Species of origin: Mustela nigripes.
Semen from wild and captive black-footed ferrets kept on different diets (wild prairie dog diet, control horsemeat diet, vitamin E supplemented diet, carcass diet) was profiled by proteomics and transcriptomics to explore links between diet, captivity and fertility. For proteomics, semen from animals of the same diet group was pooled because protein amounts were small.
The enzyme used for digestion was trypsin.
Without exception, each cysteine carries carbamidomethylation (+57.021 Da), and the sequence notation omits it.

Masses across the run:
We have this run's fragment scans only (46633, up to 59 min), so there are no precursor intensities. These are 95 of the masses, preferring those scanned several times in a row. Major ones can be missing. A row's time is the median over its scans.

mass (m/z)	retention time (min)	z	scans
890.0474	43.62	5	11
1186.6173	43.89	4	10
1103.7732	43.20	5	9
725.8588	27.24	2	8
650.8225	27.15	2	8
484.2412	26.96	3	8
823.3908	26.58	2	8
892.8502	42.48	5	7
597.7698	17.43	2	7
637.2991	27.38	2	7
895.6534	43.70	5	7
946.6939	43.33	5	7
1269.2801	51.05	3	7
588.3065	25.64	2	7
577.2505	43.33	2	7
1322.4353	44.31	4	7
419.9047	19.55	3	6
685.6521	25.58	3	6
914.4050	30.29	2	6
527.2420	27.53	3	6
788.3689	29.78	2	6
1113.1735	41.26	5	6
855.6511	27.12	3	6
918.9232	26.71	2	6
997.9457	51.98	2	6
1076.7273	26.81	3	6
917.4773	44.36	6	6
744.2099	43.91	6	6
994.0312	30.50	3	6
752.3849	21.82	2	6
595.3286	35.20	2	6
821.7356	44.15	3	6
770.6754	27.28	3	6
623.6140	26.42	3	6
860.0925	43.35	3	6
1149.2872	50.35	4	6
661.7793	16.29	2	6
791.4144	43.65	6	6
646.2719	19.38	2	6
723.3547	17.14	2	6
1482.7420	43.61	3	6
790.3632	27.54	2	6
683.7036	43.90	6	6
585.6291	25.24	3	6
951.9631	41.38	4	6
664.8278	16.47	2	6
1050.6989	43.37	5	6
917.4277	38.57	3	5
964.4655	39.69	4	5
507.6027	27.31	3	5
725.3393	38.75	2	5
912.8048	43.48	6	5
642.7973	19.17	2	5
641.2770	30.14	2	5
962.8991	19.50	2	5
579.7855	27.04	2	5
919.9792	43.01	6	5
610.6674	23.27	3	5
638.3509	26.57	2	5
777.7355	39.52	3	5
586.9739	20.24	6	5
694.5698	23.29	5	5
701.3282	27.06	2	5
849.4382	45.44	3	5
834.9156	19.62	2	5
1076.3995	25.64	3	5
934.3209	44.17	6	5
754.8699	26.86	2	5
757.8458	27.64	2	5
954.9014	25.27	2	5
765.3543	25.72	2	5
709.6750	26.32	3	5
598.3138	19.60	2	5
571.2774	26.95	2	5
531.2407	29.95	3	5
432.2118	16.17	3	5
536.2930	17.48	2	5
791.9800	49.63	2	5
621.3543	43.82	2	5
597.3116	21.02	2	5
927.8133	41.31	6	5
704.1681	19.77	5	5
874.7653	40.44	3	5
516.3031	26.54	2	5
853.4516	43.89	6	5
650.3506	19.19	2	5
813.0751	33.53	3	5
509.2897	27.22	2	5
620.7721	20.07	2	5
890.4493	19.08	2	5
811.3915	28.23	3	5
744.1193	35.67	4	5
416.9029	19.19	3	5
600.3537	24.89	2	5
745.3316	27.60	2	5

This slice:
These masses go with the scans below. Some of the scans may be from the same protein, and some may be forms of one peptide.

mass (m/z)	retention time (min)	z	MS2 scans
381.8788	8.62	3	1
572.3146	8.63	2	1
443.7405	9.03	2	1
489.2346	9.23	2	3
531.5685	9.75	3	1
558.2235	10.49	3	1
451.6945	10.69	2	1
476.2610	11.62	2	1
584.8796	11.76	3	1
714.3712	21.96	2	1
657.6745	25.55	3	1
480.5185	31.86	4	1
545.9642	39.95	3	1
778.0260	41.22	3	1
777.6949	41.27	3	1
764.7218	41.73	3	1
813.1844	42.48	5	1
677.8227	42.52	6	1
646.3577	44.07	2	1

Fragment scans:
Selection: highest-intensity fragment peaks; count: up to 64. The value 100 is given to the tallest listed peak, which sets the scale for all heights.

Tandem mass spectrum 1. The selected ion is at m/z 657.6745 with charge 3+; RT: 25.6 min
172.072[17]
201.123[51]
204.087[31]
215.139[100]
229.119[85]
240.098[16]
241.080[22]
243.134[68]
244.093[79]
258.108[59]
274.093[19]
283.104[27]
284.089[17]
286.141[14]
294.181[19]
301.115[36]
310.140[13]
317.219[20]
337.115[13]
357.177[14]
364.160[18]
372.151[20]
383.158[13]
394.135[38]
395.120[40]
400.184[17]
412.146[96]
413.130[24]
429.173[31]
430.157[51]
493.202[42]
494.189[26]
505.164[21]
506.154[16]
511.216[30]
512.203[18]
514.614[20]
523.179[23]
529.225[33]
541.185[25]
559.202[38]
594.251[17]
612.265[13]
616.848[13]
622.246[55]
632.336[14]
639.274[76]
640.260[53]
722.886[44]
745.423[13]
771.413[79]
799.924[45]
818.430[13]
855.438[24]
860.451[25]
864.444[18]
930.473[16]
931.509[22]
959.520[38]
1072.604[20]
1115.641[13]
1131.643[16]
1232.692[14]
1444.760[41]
ID: LEEGPPDTTVLTREDGLK via the M+1 peak
Chance of being right: 99%
Protein: Pyruvate dehydrogenase E1 component subunit alpha (PDHA2, A0A8U0SWV0, Mustela putorius)
Assigned peaks:
- y(3), 317.219
- y(7), 818.430
- y(8), 931.509
- y(10), 1131.643
- y(11), 1232.692
- y(11)++, 616.848
- y(13), 1444.760
- y(13)++, 722.886
- y(14)++, 771.413
- y(15)++, 799.924
- y(16)++, 864.444
- b(2), 243.134
- y(16)-H2O++, 855.438
- a(2), 215.139
- internal DGL, 286.141
- internal PPD, 310.140

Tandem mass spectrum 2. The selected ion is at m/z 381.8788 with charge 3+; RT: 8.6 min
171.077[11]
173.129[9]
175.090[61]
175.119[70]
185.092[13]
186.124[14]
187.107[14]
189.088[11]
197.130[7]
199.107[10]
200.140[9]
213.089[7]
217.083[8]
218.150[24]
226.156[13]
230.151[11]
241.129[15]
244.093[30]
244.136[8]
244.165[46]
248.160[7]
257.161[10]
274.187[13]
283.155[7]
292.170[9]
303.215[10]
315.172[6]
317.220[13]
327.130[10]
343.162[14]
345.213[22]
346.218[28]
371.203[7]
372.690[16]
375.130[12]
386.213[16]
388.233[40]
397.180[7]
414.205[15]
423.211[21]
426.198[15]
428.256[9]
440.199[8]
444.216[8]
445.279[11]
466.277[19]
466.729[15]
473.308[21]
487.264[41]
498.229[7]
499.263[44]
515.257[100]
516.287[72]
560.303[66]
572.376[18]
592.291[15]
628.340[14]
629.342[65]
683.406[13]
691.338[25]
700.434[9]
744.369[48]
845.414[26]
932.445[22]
ID: TRQEIQNVR
Chance of being right: 99%
Protein: Pyruvate dehydrogenase E1 component subunit alpha (PDHA2, A0A8U0SWV0, Mustela putorius)
Assigned peaks:
- y(1), 175.119
- y(2), 274.187
- y(3), 388.233
- y(4), 516.287
- b(3), 386.213
- b(4), 515.257
- b(5), 628.340
- y(2)-NH3, 257.161
- y(3)-NH3, 371.203
- y(4)-NH3, 499.263
- b(2)-NH3, 241.129
- b(4)-NH3, 498.229
- a(4), 487.264
Another precursor seems to contribute: AAASTDYYKR, 3+, precursor 382.52. Ions: y(2) 303.215, y(3) 466.277, y(4) 629.342, y(5) 744.369, y(6) 845.414, y(7) 932.445

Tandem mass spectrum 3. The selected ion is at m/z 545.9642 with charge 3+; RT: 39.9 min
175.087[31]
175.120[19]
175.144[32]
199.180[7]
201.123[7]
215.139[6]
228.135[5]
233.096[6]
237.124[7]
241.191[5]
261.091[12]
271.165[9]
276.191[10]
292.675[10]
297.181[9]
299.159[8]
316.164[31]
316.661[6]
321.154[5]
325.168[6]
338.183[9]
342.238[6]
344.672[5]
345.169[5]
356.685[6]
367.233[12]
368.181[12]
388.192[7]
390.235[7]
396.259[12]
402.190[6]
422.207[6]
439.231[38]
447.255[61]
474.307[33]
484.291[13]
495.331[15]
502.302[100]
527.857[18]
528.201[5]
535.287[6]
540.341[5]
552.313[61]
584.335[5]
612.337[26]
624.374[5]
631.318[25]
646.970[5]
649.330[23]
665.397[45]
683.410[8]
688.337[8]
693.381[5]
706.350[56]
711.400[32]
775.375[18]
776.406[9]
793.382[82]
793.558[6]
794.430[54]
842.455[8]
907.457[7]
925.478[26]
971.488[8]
ID: SEKGPIVMELLTYR
Chance of being right: 99%
Protein: Pyruvate dehydrogenase E1 component subunit alpha (PDHA2, A0A8U0SWV0, Mustela putorius)
Assigned peaks:
- y(1), 175.120
- y(2), 338.183
- y(3), 439.231
- y(4), 552.313
- y(5), 665.397
- y(6), 794.430
- y(7), 925.478
- b(6), 612.337
- b(7), 711.400
- b(8), 842.455
- b(9), 971.488
- y(2)-NH3, 321.154
- y(3)-NH3, 422.207
- y(4)-NH3, 535.287
- y(7)-H2O, 907.457
- b(7)-H2O, 693.381
- a(7), 683.410
- internal GPIV, 367.233
- internal KGPI, 396.259

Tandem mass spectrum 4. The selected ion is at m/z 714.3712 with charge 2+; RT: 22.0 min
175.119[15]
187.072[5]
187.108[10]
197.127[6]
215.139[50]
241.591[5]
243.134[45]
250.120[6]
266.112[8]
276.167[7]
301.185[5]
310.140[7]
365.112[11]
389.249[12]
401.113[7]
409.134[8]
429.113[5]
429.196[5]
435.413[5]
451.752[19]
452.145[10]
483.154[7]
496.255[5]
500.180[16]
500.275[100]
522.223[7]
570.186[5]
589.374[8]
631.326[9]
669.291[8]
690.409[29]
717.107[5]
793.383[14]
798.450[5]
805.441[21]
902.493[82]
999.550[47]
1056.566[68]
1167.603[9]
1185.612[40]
ID: LEEGPPDTTVLTR
Chance of being right: 99%
Protein: Pyruvate dehydrogenase E1 component subunit alpha (PDHA2, A0A8U0SWV0, Mustela putorius)
Assigned peaks:
- y(1), 175.119
- y(2), 276.167
- y(3), 389.249
- y(5), 589.374
- y(6), 690.409
- y(7), 805.441
- y(8), 902.493
- y(8)++, 451.752
- y(9), 999.550
- y(9)++, 500.275
- y(10), 1056.566
- y(11), 1185.612
- b(2), 243.134
- b(4), 429.196
- y(11)-H2O, 1167.603
- a(2), 215.139
- internal EG, 187.072
- internal PPD, 310.140

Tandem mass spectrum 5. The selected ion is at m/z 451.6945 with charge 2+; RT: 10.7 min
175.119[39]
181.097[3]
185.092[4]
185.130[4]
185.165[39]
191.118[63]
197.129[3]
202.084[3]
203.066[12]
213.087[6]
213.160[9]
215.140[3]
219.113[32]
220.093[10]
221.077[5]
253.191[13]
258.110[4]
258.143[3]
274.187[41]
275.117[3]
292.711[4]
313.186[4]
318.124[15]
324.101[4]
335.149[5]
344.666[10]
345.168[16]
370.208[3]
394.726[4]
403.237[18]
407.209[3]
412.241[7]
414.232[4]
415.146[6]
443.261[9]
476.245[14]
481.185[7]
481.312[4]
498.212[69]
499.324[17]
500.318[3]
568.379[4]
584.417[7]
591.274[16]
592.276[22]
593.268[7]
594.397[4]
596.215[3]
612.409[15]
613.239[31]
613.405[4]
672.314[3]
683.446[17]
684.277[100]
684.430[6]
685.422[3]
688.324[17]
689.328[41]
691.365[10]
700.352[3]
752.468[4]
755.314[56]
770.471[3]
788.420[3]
ID: FAADYCR
Chance of being right: 99%
Protein: Pyruvate dehydrogenase E1 component subunit alpha (PDHA2, A0A8U0SWV0, Mustela putorius)
Assigned peaks:
- y(1), 175.119
- y(2), 335.149
- y(3), 498.212
- y(4), 613.239
- y(5), 684.277
- y(6), 755.314
- b(2), 219.113
- y(2)-NH3, 318.124
- y(3)-NH3, 481.185
- y(4)-NH3, 596.215
- a(2), 191.118
- internal AAD, 258.110
- internal YC, 324.101

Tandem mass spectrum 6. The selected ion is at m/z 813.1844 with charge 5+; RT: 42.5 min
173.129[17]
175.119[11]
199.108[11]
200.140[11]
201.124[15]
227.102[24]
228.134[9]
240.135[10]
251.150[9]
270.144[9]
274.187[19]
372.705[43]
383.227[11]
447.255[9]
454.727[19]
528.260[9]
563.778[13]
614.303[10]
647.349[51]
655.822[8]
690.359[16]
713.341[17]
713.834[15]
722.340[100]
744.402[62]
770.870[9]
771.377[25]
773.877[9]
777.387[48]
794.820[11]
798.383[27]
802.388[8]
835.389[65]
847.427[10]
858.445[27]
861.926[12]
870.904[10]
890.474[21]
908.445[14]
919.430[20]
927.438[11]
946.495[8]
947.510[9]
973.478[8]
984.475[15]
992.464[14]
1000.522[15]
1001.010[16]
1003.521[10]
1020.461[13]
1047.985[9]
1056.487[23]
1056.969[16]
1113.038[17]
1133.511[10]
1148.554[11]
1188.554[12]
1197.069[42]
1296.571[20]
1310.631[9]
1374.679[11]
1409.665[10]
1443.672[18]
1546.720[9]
ID: KEIDDAVHFATTDPEPALEELGHHIYCDNPPFEVR
Chance of being right: 99%
Protein: Pyruvate dehydrogenase E1 component subunit alpha (PDHA2, A0A8U0SWV0, Mustela putorius)
Assigned peaks:
- y(1), 175.119
- y(2), 274.187
- y(5), 647.349
- y(6), 744.402
- y(6)++, 372.705
- y(7), 858.445
- y(8), 973.478
- y(9), 1133.511
- y(10), 1296.571
- y(11), 1409.665
- y(12), 1546.720
- y(14)++, 870.904
- y(15)++, 927.438
- y(17)++, 1056.487
- y(18)++, 1113.038
- y(19)++, 1148.554
- y(20)++, 1197.069
- y(20)+++, 798.383
- b(7), 771.377
- b(8), 908.445
- b(8)++, 454.727
- b(9)++, 528.260
- b(10)++, 563.778
- b(11)++, 614.303
- b(13), 1443.672
- b(13)++, 722.340
- b(14)++, 770.870
- b(15)++, 835.389
- b(17)++, 919.430
- y(17)-NH3++, 1047.985
- y(20)-NH3++, 1188.554
- b(2)-H2O, 240.135
- b(12)-H2O, 1310.631
- b(12)-H2O++, 655.822
- b(13)-H2O++, 713.341
- b(13)-NH3++, 713.834
- b(25)-H2O++, 1374.679
- internal PE-CO, 199.108
- internal PE, 227.102
- internal HI, 251.150

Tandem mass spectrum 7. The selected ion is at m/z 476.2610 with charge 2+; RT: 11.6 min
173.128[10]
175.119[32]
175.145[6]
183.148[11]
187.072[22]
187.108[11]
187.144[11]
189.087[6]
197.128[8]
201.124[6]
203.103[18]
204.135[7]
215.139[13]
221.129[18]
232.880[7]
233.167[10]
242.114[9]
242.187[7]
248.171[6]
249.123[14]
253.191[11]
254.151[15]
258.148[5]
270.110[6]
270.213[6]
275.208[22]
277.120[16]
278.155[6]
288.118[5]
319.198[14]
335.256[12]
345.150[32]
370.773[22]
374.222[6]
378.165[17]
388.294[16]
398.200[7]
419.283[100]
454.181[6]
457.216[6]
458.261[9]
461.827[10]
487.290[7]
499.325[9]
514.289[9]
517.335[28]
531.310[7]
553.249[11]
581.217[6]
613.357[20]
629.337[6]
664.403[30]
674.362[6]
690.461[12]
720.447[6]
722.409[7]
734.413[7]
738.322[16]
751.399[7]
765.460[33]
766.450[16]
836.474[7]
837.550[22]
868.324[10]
ID: DATFEIKK
Chance of being right: 99%
Protein: Pyruvate dehydrogenase E1 component subunit alpha (PDHA2, A0A8U0SWV0, Mustela putorius)
Assigned peaks:
- y(2), 275.208
- y(3), 388.294
- y(4), 517.335
- y(5), 664.403
- y(6), 765.460
- b(2), 187.072
- b(3), 288.118
- y(4)-H2O, 499.325
- y(6)-H2O++, 374.222
- b(3)-H2O, 270.110
- internal TFE, 378.165

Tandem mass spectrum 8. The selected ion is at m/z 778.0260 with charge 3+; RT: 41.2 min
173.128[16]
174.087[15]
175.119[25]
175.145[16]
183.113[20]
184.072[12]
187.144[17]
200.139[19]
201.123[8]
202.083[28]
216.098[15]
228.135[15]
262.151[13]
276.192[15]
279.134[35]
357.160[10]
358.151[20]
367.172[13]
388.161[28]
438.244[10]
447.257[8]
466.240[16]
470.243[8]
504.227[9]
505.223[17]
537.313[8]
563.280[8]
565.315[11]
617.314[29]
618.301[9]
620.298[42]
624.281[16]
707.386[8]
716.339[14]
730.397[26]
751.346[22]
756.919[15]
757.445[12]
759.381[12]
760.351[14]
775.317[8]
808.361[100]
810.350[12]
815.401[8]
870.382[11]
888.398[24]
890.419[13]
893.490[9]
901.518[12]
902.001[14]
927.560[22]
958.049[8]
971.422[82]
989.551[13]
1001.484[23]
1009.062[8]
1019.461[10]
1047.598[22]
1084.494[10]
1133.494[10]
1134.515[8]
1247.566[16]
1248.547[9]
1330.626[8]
ID: LPCVFICENNLYGMGTSAER via the M+1 peak
Chance of being right: 98%
Protein: Pyruvate dehydrogenase E1 component subunit alpha (PDHA2, A0A8U0SWV0, Mustela putorius)
Assigned peaks:
- y(1), 175.119
- y(5), 563.280
- y(6), 620.298
- y(7), 751.346
- y(8), 808.361
- y(9), 971.422
- y(10), 1084.494
- b(4), 470.243
- b(5), 617.314
- b(6), 730.397
- b(7), 890.419
- b(8), 1019.461
- b(9), 1133.494
- b(10), 1247.566
- y(7)-H2O++, 367.172
- internal PCV, 357.160
- internal PCVF, 504.227

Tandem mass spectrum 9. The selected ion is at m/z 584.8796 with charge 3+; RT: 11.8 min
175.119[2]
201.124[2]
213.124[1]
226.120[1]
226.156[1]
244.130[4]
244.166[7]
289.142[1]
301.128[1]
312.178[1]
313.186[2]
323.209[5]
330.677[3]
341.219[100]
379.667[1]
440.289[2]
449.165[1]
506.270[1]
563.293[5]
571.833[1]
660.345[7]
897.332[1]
ID: YHGHSMS(ph)DPGVS(ph)YR
Chance of being right: 45%
Other candidates: YHGHS(ph)MSDPGVS(ph)YR - 45%
Protein: Pyruvate dehydrogenase E1 component subunit alpha (PDHA2, A0A8U0SWV0, Mustela putorius)
Assigned peaks for the first candidate:
- y(1), 175.119
- y(6)++, 379.667
- b(2), 301.128
- y(4)-H3PO4, 506.270
- y(5)-H3PO4, 563.293
- y(6)-H3PO4, 660.345
- y(6)-H3PO4++, 330.677
- b(8)-H3PO4, 897.332
- b(8)-H3PO4++, 449.165

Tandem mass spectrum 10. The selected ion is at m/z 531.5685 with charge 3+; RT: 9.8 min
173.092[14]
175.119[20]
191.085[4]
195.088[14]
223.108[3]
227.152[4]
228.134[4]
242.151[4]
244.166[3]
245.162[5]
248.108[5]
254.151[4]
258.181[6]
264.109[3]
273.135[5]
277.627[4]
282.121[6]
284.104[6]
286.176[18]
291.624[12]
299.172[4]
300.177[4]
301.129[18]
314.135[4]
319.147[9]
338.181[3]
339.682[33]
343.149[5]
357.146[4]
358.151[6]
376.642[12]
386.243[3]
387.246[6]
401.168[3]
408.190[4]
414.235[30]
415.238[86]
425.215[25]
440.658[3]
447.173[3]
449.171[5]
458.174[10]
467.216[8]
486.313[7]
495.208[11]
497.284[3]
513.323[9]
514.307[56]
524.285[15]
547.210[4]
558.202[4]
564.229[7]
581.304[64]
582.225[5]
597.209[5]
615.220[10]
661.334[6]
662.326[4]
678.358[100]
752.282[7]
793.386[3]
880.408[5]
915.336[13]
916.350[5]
ID: YHGHSMSDPGVSYR
Chance of being right: 99%
Protein: Pyruvate dehydrogenase E1 component subunit alpha (PDHA2, A0A8U0SWV0, Mustela putorius)
Assigned peaks:
- y(1), 175.119
- y(2), 338.181
- y(3), 425.215
- y(4), 524.285
- y(5), 581.304
- y(6), 678.358
- y(6)++, 339.682
- y(7), 793.386
- y(8), 880.408
- b(2), 301.129
- b(3), 358.151
- b(4), 495.208
- b(4)++, 248.108
- b(5)++, 291.624
- b(6)++, 357.146
- b(8), 915.336
- b(8)++, 458.174
- y(3)-NH3, 408.190
- y(6)-NH3, 661.334
- b(5)-H2O, 564.229
- b(8)-H2O++, 449.171
- a(2), 273.135
- a(4), 467.216
- internal HG, 195.088
- internal PGV, 254.151
- internal GHS-H2O, 264.109
- internal GHS, 282.121

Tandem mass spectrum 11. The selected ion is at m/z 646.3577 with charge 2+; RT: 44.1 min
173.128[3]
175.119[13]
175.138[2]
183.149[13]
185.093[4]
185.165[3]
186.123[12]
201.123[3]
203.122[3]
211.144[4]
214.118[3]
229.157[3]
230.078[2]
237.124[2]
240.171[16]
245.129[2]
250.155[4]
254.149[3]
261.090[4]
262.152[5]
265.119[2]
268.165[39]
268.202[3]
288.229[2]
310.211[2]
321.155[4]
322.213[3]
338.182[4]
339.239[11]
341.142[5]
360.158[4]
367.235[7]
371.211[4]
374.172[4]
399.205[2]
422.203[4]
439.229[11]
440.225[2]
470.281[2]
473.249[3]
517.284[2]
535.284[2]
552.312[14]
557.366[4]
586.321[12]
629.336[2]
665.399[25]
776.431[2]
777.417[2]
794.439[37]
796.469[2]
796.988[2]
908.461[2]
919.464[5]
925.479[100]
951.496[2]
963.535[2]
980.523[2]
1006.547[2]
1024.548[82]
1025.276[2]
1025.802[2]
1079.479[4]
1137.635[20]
Compared with scan 3, the neutral mass is about 344.17 Da lighter. Recurring here: scan 3's y(1), y(2), y(3), y(4), y(5), y(6) and y(7). Shifted by that mass: that scan's b(6) to 268.165 (b(3) here), b(7) to 367.235 (b(4) here).
ID: GPIVMELLTYR
Chance of being right: 99%
Protein: Pyruvate dehydrogenase E1 component subunit alpha (PDHA2, A0A8U0SWV0, Mustela putorius)
Assigned peaks:
- y(1), 175.119
- y(2), 338.182
- y(3), 439.229
- y(4), 552.312
- y(5), 665.399
- y(6), 794.439
- y(7), 925.479
- y(8), 1024.548
- y(9), 1137.635
- b(3), 268.165
- b(4), 367.235
- y(2)-NH3, 321.155
- y(3)-NH3, 422.203
- y(4)-NH3, 535.284
- y(6)-H2O, 776.431
- y(6)-NH3, 777.417
- y(7)-NH3, 908.461
- y(8)-H2O, 1006.547
- b(3)-H2O, 250.155
- a(3), 240.171
- a(4), 339.239
- internal PI-CO, 183.149
- internal PI, 211.144
- internal TY-CO, 237.124
- internal ME, 261.090
- internal TY, 265.119
- internal PIV, 310.211
- internal VME, 360.158
- internal MEL, 374.172

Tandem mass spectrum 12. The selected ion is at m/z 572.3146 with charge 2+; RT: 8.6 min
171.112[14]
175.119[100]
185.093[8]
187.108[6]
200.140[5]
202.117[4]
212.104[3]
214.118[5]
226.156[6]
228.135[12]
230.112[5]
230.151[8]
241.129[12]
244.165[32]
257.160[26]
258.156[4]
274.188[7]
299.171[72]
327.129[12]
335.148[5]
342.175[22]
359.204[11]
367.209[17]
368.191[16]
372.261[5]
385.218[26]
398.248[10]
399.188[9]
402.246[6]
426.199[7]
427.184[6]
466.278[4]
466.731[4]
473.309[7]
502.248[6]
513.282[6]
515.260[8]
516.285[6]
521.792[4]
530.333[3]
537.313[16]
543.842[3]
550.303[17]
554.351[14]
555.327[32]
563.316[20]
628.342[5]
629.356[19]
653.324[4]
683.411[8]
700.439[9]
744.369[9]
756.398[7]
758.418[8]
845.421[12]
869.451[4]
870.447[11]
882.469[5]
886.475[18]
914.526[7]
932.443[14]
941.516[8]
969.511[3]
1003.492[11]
Same neutral mass as scan 2, in a different charge state and at about the same time. Recurring here: scan 2's b(4), b(5), y(1), y(2) and y(4).
ID: TRQEIQNVR
Chance of being right: 99%
Protein: Pyruvate dehydrogenase E1 component subunit alpha (PDHA2, A0A8U0SWV0, Mustela putorius)
Assigned peaks:
- y(1), 175.119
- y(2), 274.188
- y(4), 516.285
- y(6), 758.418
- y(7), 886.475
- y(8)++, 521.792
- b(2), 258.156
- b(4), 515.260
- b(5), 628.342
- b(6), 756.398
- b(7), 870.447
- b(8), 969.511
- y(2)-NH3, 257.160
- y(7)-NH3, 869.451
- y(8)-NH3++, 513.282
- b(2)-NH3, 241.129
- a(8), 941.516
- parent-H2O++, 563.316
- internal QNV, 342.175
Another precursor seems to contribute: AAASTDYYKR, 2+, precursor 573.28. Ions: b(3) 214.118, y(3) 466.278, y(5) 744.369, y(6) 845.421, y(7) 932.443, y(8) 1003.492

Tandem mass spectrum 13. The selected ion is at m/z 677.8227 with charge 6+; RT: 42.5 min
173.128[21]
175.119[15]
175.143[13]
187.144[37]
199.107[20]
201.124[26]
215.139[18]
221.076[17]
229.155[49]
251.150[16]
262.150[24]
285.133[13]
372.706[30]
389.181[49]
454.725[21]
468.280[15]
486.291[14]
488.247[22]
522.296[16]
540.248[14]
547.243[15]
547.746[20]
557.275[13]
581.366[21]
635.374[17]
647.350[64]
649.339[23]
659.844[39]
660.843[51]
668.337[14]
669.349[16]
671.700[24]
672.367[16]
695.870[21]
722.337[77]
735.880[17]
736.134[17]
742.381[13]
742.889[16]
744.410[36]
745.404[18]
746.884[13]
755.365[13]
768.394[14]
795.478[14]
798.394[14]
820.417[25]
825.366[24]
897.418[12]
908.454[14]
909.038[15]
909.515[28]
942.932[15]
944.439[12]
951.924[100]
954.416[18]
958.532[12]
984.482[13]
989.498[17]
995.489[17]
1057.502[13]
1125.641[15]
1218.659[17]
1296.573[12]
The same neutral mass as scan 6, at another charge and at about the same time. Recurring here: that scan's b(8)++, b(13)++, y(1), y(5), y(6), y(6)++, y(10) and y(20)+++.
ID: KEIDDAVHFATTDPEPALEELGHHIYCDNPPFEVR
Chance of being right: 60%
Other candidates: another sequence or form - 40%
Protein: Pyruvate dehydrogenase E1 component subunit alpha (PDHA2, A0A8U0SWV0, Mustela putorius), if the peptide is right
Assigned peaks:
- y(1), 175.119
- y(5), 647.350
- y(6), 744.410
- y(6)++, 372.706
- y(10), 1296.573
- y(20)+++, 798.394
- b(8), 908.454
- b(8)++, 454.725
- b(13)++, 722.337

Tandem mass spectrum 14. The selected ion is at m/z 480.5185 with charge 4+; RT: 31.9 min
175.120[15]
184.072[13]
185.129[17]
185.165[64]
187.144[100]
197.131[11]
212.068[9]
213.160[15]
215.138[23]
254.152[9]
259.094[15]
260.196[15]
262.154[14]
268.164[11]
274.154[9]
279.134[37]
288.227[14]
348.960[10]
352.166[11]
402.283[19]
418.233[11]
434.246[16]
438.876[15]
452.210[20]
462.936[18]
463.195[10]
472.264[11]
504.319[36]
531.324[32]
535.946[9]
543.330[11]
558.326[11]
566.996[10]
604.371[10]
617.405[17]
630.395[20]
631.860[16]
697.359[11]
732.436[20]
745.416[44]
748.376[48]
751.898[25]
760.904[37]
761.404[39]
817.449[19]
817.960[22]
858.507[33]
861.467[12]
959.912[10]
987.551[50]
ID: LATIEEFKEIDVEVRK
Chance of being right: 99%
Protein: Pyruvate dehydrogenase E1 component subunit alpha (PDHA2, A0A8U0SWV0, Mustela putorius)
Assigned peaks:
- y(3), 402.283
- y(4), 531.324
- y(5), 630.395
- y(6), 745.416
- y(7), 858.507
- y(8), 987.551
- y(9)++, 558.326
- y(10)++, 631.860
- y(12)++, 760.904
- y(13)++, 817.449
- b(2), 185.129
- y(12)-H2O++, 751.898
- b(3)-H2O, 268.164
- y(12)++ M+1, 761.404

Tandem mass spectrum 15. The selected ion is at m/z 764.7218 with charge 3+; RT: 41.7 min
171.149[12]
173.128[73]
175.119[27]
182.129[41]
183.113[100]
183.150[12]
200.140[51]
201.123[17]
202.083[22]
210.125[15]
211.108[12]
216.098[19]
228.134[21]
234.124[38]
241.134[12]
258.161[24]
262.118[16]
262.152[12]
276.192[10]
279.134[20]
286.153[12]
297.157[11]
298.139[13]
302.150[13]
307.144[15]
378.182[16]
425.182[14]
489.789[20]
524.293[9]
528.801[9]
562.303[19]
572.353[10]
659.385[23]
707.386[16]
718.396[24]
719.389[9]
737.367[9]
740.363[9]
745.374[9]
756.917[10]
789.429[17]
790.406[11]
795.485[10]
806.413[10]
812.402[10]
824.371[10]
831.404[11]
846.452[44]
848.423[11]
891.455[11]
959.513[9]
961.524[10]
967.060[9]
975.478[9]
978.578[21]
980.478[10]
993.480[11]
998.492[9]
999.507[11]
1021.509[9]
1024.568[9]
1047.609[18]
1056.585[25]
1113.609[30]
ID: NFYGGN(deam)GIVGAQGPLGAGVALACK
Chance of being right: 80%
Other candidates: another sequence or form - 20%
Protein: Pyruvate dehydrogenase E1 component subunit alpha (PDHA2, A0A8U0SWV0, Mustela putorius), if the peptide is right
Assigned peaks:
- y(2), 307.144
- y(3), 378.182
- y(5), 562.303
- y(7), 718.396
- y(8), 789.429
- y(9), 846.452
- y(11), 1056.585
- y(11)++, 528.801
- y(12), 1113.609
- b(2), 262.118
- b(3), 425.182
- a(2), 234.124
- internal VGA, 228.134

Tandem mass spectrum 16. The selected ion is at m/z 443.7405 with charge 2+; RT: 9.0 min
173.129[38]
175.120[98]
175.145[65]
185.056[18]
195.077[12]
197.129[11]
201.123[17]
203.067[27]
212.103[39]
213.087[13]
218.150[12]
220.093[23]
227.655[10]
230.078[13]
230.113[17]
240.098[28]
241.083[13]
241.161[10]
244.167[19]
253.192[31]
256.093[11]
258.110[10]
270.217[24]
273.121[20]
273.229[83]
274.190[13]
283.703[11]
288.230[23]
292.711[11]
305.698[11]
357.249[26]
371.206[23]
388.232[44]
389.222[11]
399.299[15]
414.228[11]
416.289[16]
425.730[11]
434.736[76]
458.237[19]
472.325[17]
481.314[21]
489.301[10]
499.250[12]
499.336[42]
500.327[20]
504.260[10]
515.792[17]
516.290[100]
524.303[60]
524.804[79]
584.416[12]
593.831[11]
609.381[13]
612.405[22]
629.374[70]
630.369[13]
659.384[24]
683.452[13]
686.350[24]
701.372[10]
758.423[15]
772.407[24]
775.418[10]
Against scan 2, the neutral mass is about 257.15 Da lighter. The peaks in common include scan 2's y(1), y(2), y(3) and y(4). Shifted by that mass: scan 2's b(4) to 258.110 (b(2) here).
ID: QEIQNVR
Chance of being right: 99%
Protein: Pyruvate dehydrogenase E1 component subunit alpha (PDHA2, A0A8U0SWV0, Mustela putorius)
Assigned peaks:
- y(1), 175.120
- y(2), 274.190
- y(3), 388.232
- y(4), 516.290
- y(5), 629.374
- y(6), 758.423
- b(2), 258.110
- b(4), 499.250
- y(3)-NH3, 371.206
- b(2)-H2O, 240.098
- b(2)-NH3, 241.083
- a(2), 230.113
- parent-H2O++, 434.736

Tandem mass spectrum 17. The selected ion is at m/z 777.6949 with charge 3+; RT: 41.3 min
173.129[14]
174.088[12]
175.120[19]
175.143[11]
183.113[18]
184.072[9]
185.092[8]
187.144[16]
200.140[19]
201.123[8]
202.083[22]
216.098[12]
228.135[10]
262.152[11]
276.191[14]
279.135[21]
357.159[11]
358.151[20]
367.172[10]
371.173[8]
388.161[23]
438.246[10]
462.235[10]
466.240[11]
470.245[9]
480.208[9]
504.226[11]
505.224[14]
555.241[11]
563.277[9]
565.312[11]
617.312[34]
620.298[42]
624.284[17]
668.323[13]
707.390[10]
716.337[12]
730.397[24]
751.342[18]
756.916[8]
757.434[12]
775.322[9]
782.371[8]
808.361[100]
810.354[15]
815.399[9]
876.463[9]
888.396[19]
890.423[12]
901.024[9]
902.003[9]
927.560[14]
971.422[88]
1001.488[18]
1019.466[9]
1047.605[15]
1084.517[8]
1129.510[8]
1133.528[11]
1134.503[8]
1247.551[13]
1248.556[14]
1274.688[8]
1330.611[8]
ID: LPCVFICENNLYGMGTSAER
Chance of being right: 90%
Protein: Pyruvate dehydrogenase E1 component subunit alpha (PDHA2, A0A8U0SWV0, Mustela putorius)
Assigned peaks:
- y(1), 175.120
- y(4), 462.235
- y(5), 563.277
- y(6), 620.298
- y(7), 751.342
- y(8), 808.361
- y(9), 971.422
- y(10), 1084.517
- b(3), 371.173
- b(4), 470.245
- b(5), 617.312
- b(6), 730.397
- b(7), 890.423
- b(8), 1019.466
- b(9), 1133.528
- b(10), 1247.551
- y(7)-H2O++, 367.172
- internal NL-CO, 200.140
- internal NL, 228.135
- internal PCV, 357.159
- internal PCVF, 504.226
- b(10) M+1, 1248.556

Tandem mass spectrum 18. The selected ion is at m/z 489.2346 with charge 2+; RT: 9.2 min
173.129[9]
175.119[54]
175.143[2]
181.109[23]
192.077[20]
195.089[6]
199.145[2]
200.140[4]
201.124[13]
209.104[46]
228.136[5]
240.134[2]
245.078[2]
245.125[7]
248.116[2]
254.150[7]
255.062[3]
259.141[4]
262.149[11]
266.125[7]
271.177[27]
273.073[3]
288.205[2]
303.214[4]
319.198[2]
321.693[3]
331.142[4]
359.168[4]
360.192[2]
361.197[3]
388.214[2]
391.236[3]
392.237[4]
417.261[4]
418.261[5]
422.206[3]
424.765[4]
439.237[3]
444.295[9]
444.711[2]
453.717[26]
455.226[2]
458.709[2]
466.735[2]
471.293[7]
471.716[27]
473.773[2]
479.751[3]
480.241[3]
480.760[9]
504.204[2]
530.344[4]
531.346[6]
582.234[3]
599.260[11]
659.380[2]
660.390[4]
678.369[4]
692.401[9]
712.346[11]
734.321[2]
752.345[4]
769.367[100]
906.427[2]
ID: AHGLCYTR
Chance of being right: 99%
Protein: Pyruvate dehydrogenase E1 component subunit alpha (PDHA2, A0A8U0SWV0, Mustela putorius)
Assigned peaks:
- y(1), 175.119
- y(4), 599.260
- y(5), 712.346
- y(6), 769.367
- y(7), 906.427
- y(7)++, 453.717
- b(2), 209.104
- b(3), 266.125
- y(2)-NH3, 259.141
- y(3)-NH3, 422.206
- y(4)-NH3, 582.234
- y(6)-NH3, 752.345
- y(7)-H2O++, 444.711
- b(3)-H2O, 248.116
- b(4)-H2O, 361.197
- a(2), 181.109
- internal HG, 195.089
- internal GLC, 331.142

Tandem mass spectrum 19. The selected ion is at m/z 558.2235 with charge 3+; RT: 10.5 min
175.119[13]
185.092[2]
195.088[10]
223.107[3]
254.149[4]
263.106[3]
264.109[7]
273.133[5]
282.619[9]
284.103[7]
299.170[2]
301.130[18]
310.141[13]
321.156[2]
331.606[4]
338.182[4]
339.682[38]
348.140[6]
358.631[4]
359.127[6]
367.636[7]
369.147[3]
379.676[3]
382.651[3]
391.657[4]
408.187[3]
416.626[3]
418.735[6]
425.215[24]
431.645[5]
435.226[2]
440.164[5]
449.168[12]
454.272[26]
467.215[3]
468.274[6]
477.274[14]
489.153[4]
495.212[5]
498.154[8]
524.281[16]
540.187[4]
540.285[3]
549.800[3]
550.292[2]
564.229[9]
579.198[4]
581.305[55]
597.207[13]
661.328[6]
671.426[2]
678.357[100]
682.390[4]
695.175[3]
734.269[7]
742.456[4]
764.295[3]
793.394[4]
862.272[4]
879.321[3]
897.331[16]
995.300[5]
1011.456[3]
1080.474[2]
Against scan 10, the neutral mass is about 79.96 Da heavier. Shared peaks include that scan's b(4), y(1), y(2), y(3), y(4), y(5), y(6) and y(6)++. Moved by the same mass, divided by the ion's charge: that scan's b(5)++ to 331.606, b(8) to 995.300, b(8)++ to 498.154.
ID: YHGHS(ph)MSDPGVSYR
Chance of being right: 99%
Protein: Pyruvate dehydrogenase E1 component subunit alpha (PDHA2, A0A8U0SWV0, Mustela putorius)
Assigned peaks:
- y(1), 175.119
- y(2), 338.182
- y(3), 425.215
- y(4), 524.281
- y(5), 581.305
- y(6), 678.357
- y(6)++, 339.682
- y(9), 1011.456
- b(2), 301.130
- b(4), 495.212
- b(5)++, 331.606
- b(8), 995.300
- b(8)++, 498.154
- y(2)-NH3, 321.156
- y(3)-NH3, 408.187
- y(6)-NH3, 661.328
- y(10)-H3PO4, 1080.474
- b(5)-H3PO4, 564.229
- b(5)-H3PO4++, 282.619
- b(6)-H3PO4++, 348.140
- b(7)-H2O, 862.272
- b(7)-H3PO4++, 391.657
- b(8)-H3PO4, 897.331
- b(8)-H3PO4++, 449.168
- b(8)-H2O++, 489.153
- a(2), 273.133
- a(4), 467.215
- internal HG, 195.088
- internal PGV, 254.149

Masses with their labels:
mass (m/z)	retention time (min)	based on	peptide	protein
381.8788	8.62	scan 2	TRQEIQNVR	PDHA2
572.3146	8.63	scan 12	TRQEIQNVR	PDHA2
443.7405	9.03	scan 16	QEIQNVR	PDHA2
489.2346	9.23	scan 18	AHGLCYTR	PDHA2
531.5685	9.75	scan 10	YHGHSMSDPGVSYR	PDHA2
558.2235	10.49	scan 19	YHGHS(ph)MSDPGVSYR	PDHA2
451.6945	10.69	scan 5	FAADYCR	PDHA2
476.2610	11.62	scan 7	DATFEIKK	PDHA2
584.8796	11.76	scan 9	YHGHSMS(ph)DPGVS(ph)YR (site uncertain)	PDHA2
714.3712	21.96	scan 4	LEEGPPDTTVLTR	PDHA2
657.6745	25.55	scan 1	LEEGPPDTTVLTREDGLK via the M+1 peak	PDHA2
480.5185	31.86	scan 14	LATIEEFKEIDVEVRK	PDHA2
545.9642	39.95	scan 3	SEKGPIVMELLTYR	PDHA2
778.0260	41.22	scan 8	LPCVFICENNLYGMGTSAER via the M+1 peak	PDHA2
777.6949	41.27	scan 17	LPCVFICENNLYGMGTSAER	PDHA2
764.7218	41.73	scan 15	NFYGGN(deam)GIVGAQGPLGAGVALACK (uncertain)	PDHA2, if the peptide is right
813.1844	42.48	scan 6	KEIDDAVHFATTDPEPALEELGHHIYCDNPPFEVR	PDHA2
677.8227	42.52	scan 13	KEIDDAVHFATTDPEPALEELGHHIYCDNPPFEVR (uncertain)	PDHA2, if the peptide is right
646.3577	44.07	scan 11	GPIVMELLTYR	PDHA2

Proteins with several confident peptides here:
- Scans 1, 2, 3, 4, 5, 6, 7, 8, 9, 10, 11, 12, 14, 16, 17, 18 and 19: 13 peptides of Pyruvate dehydrogenase E1 component subunit alpha (PDHA2, A0A8U0SWV0, Mustela putorius). These scans cover residues 34-41, 47-64, 121-128, 217-236, 269-312 and 330-379 of its 391 residues. Scans 13 and 15 may belong here too.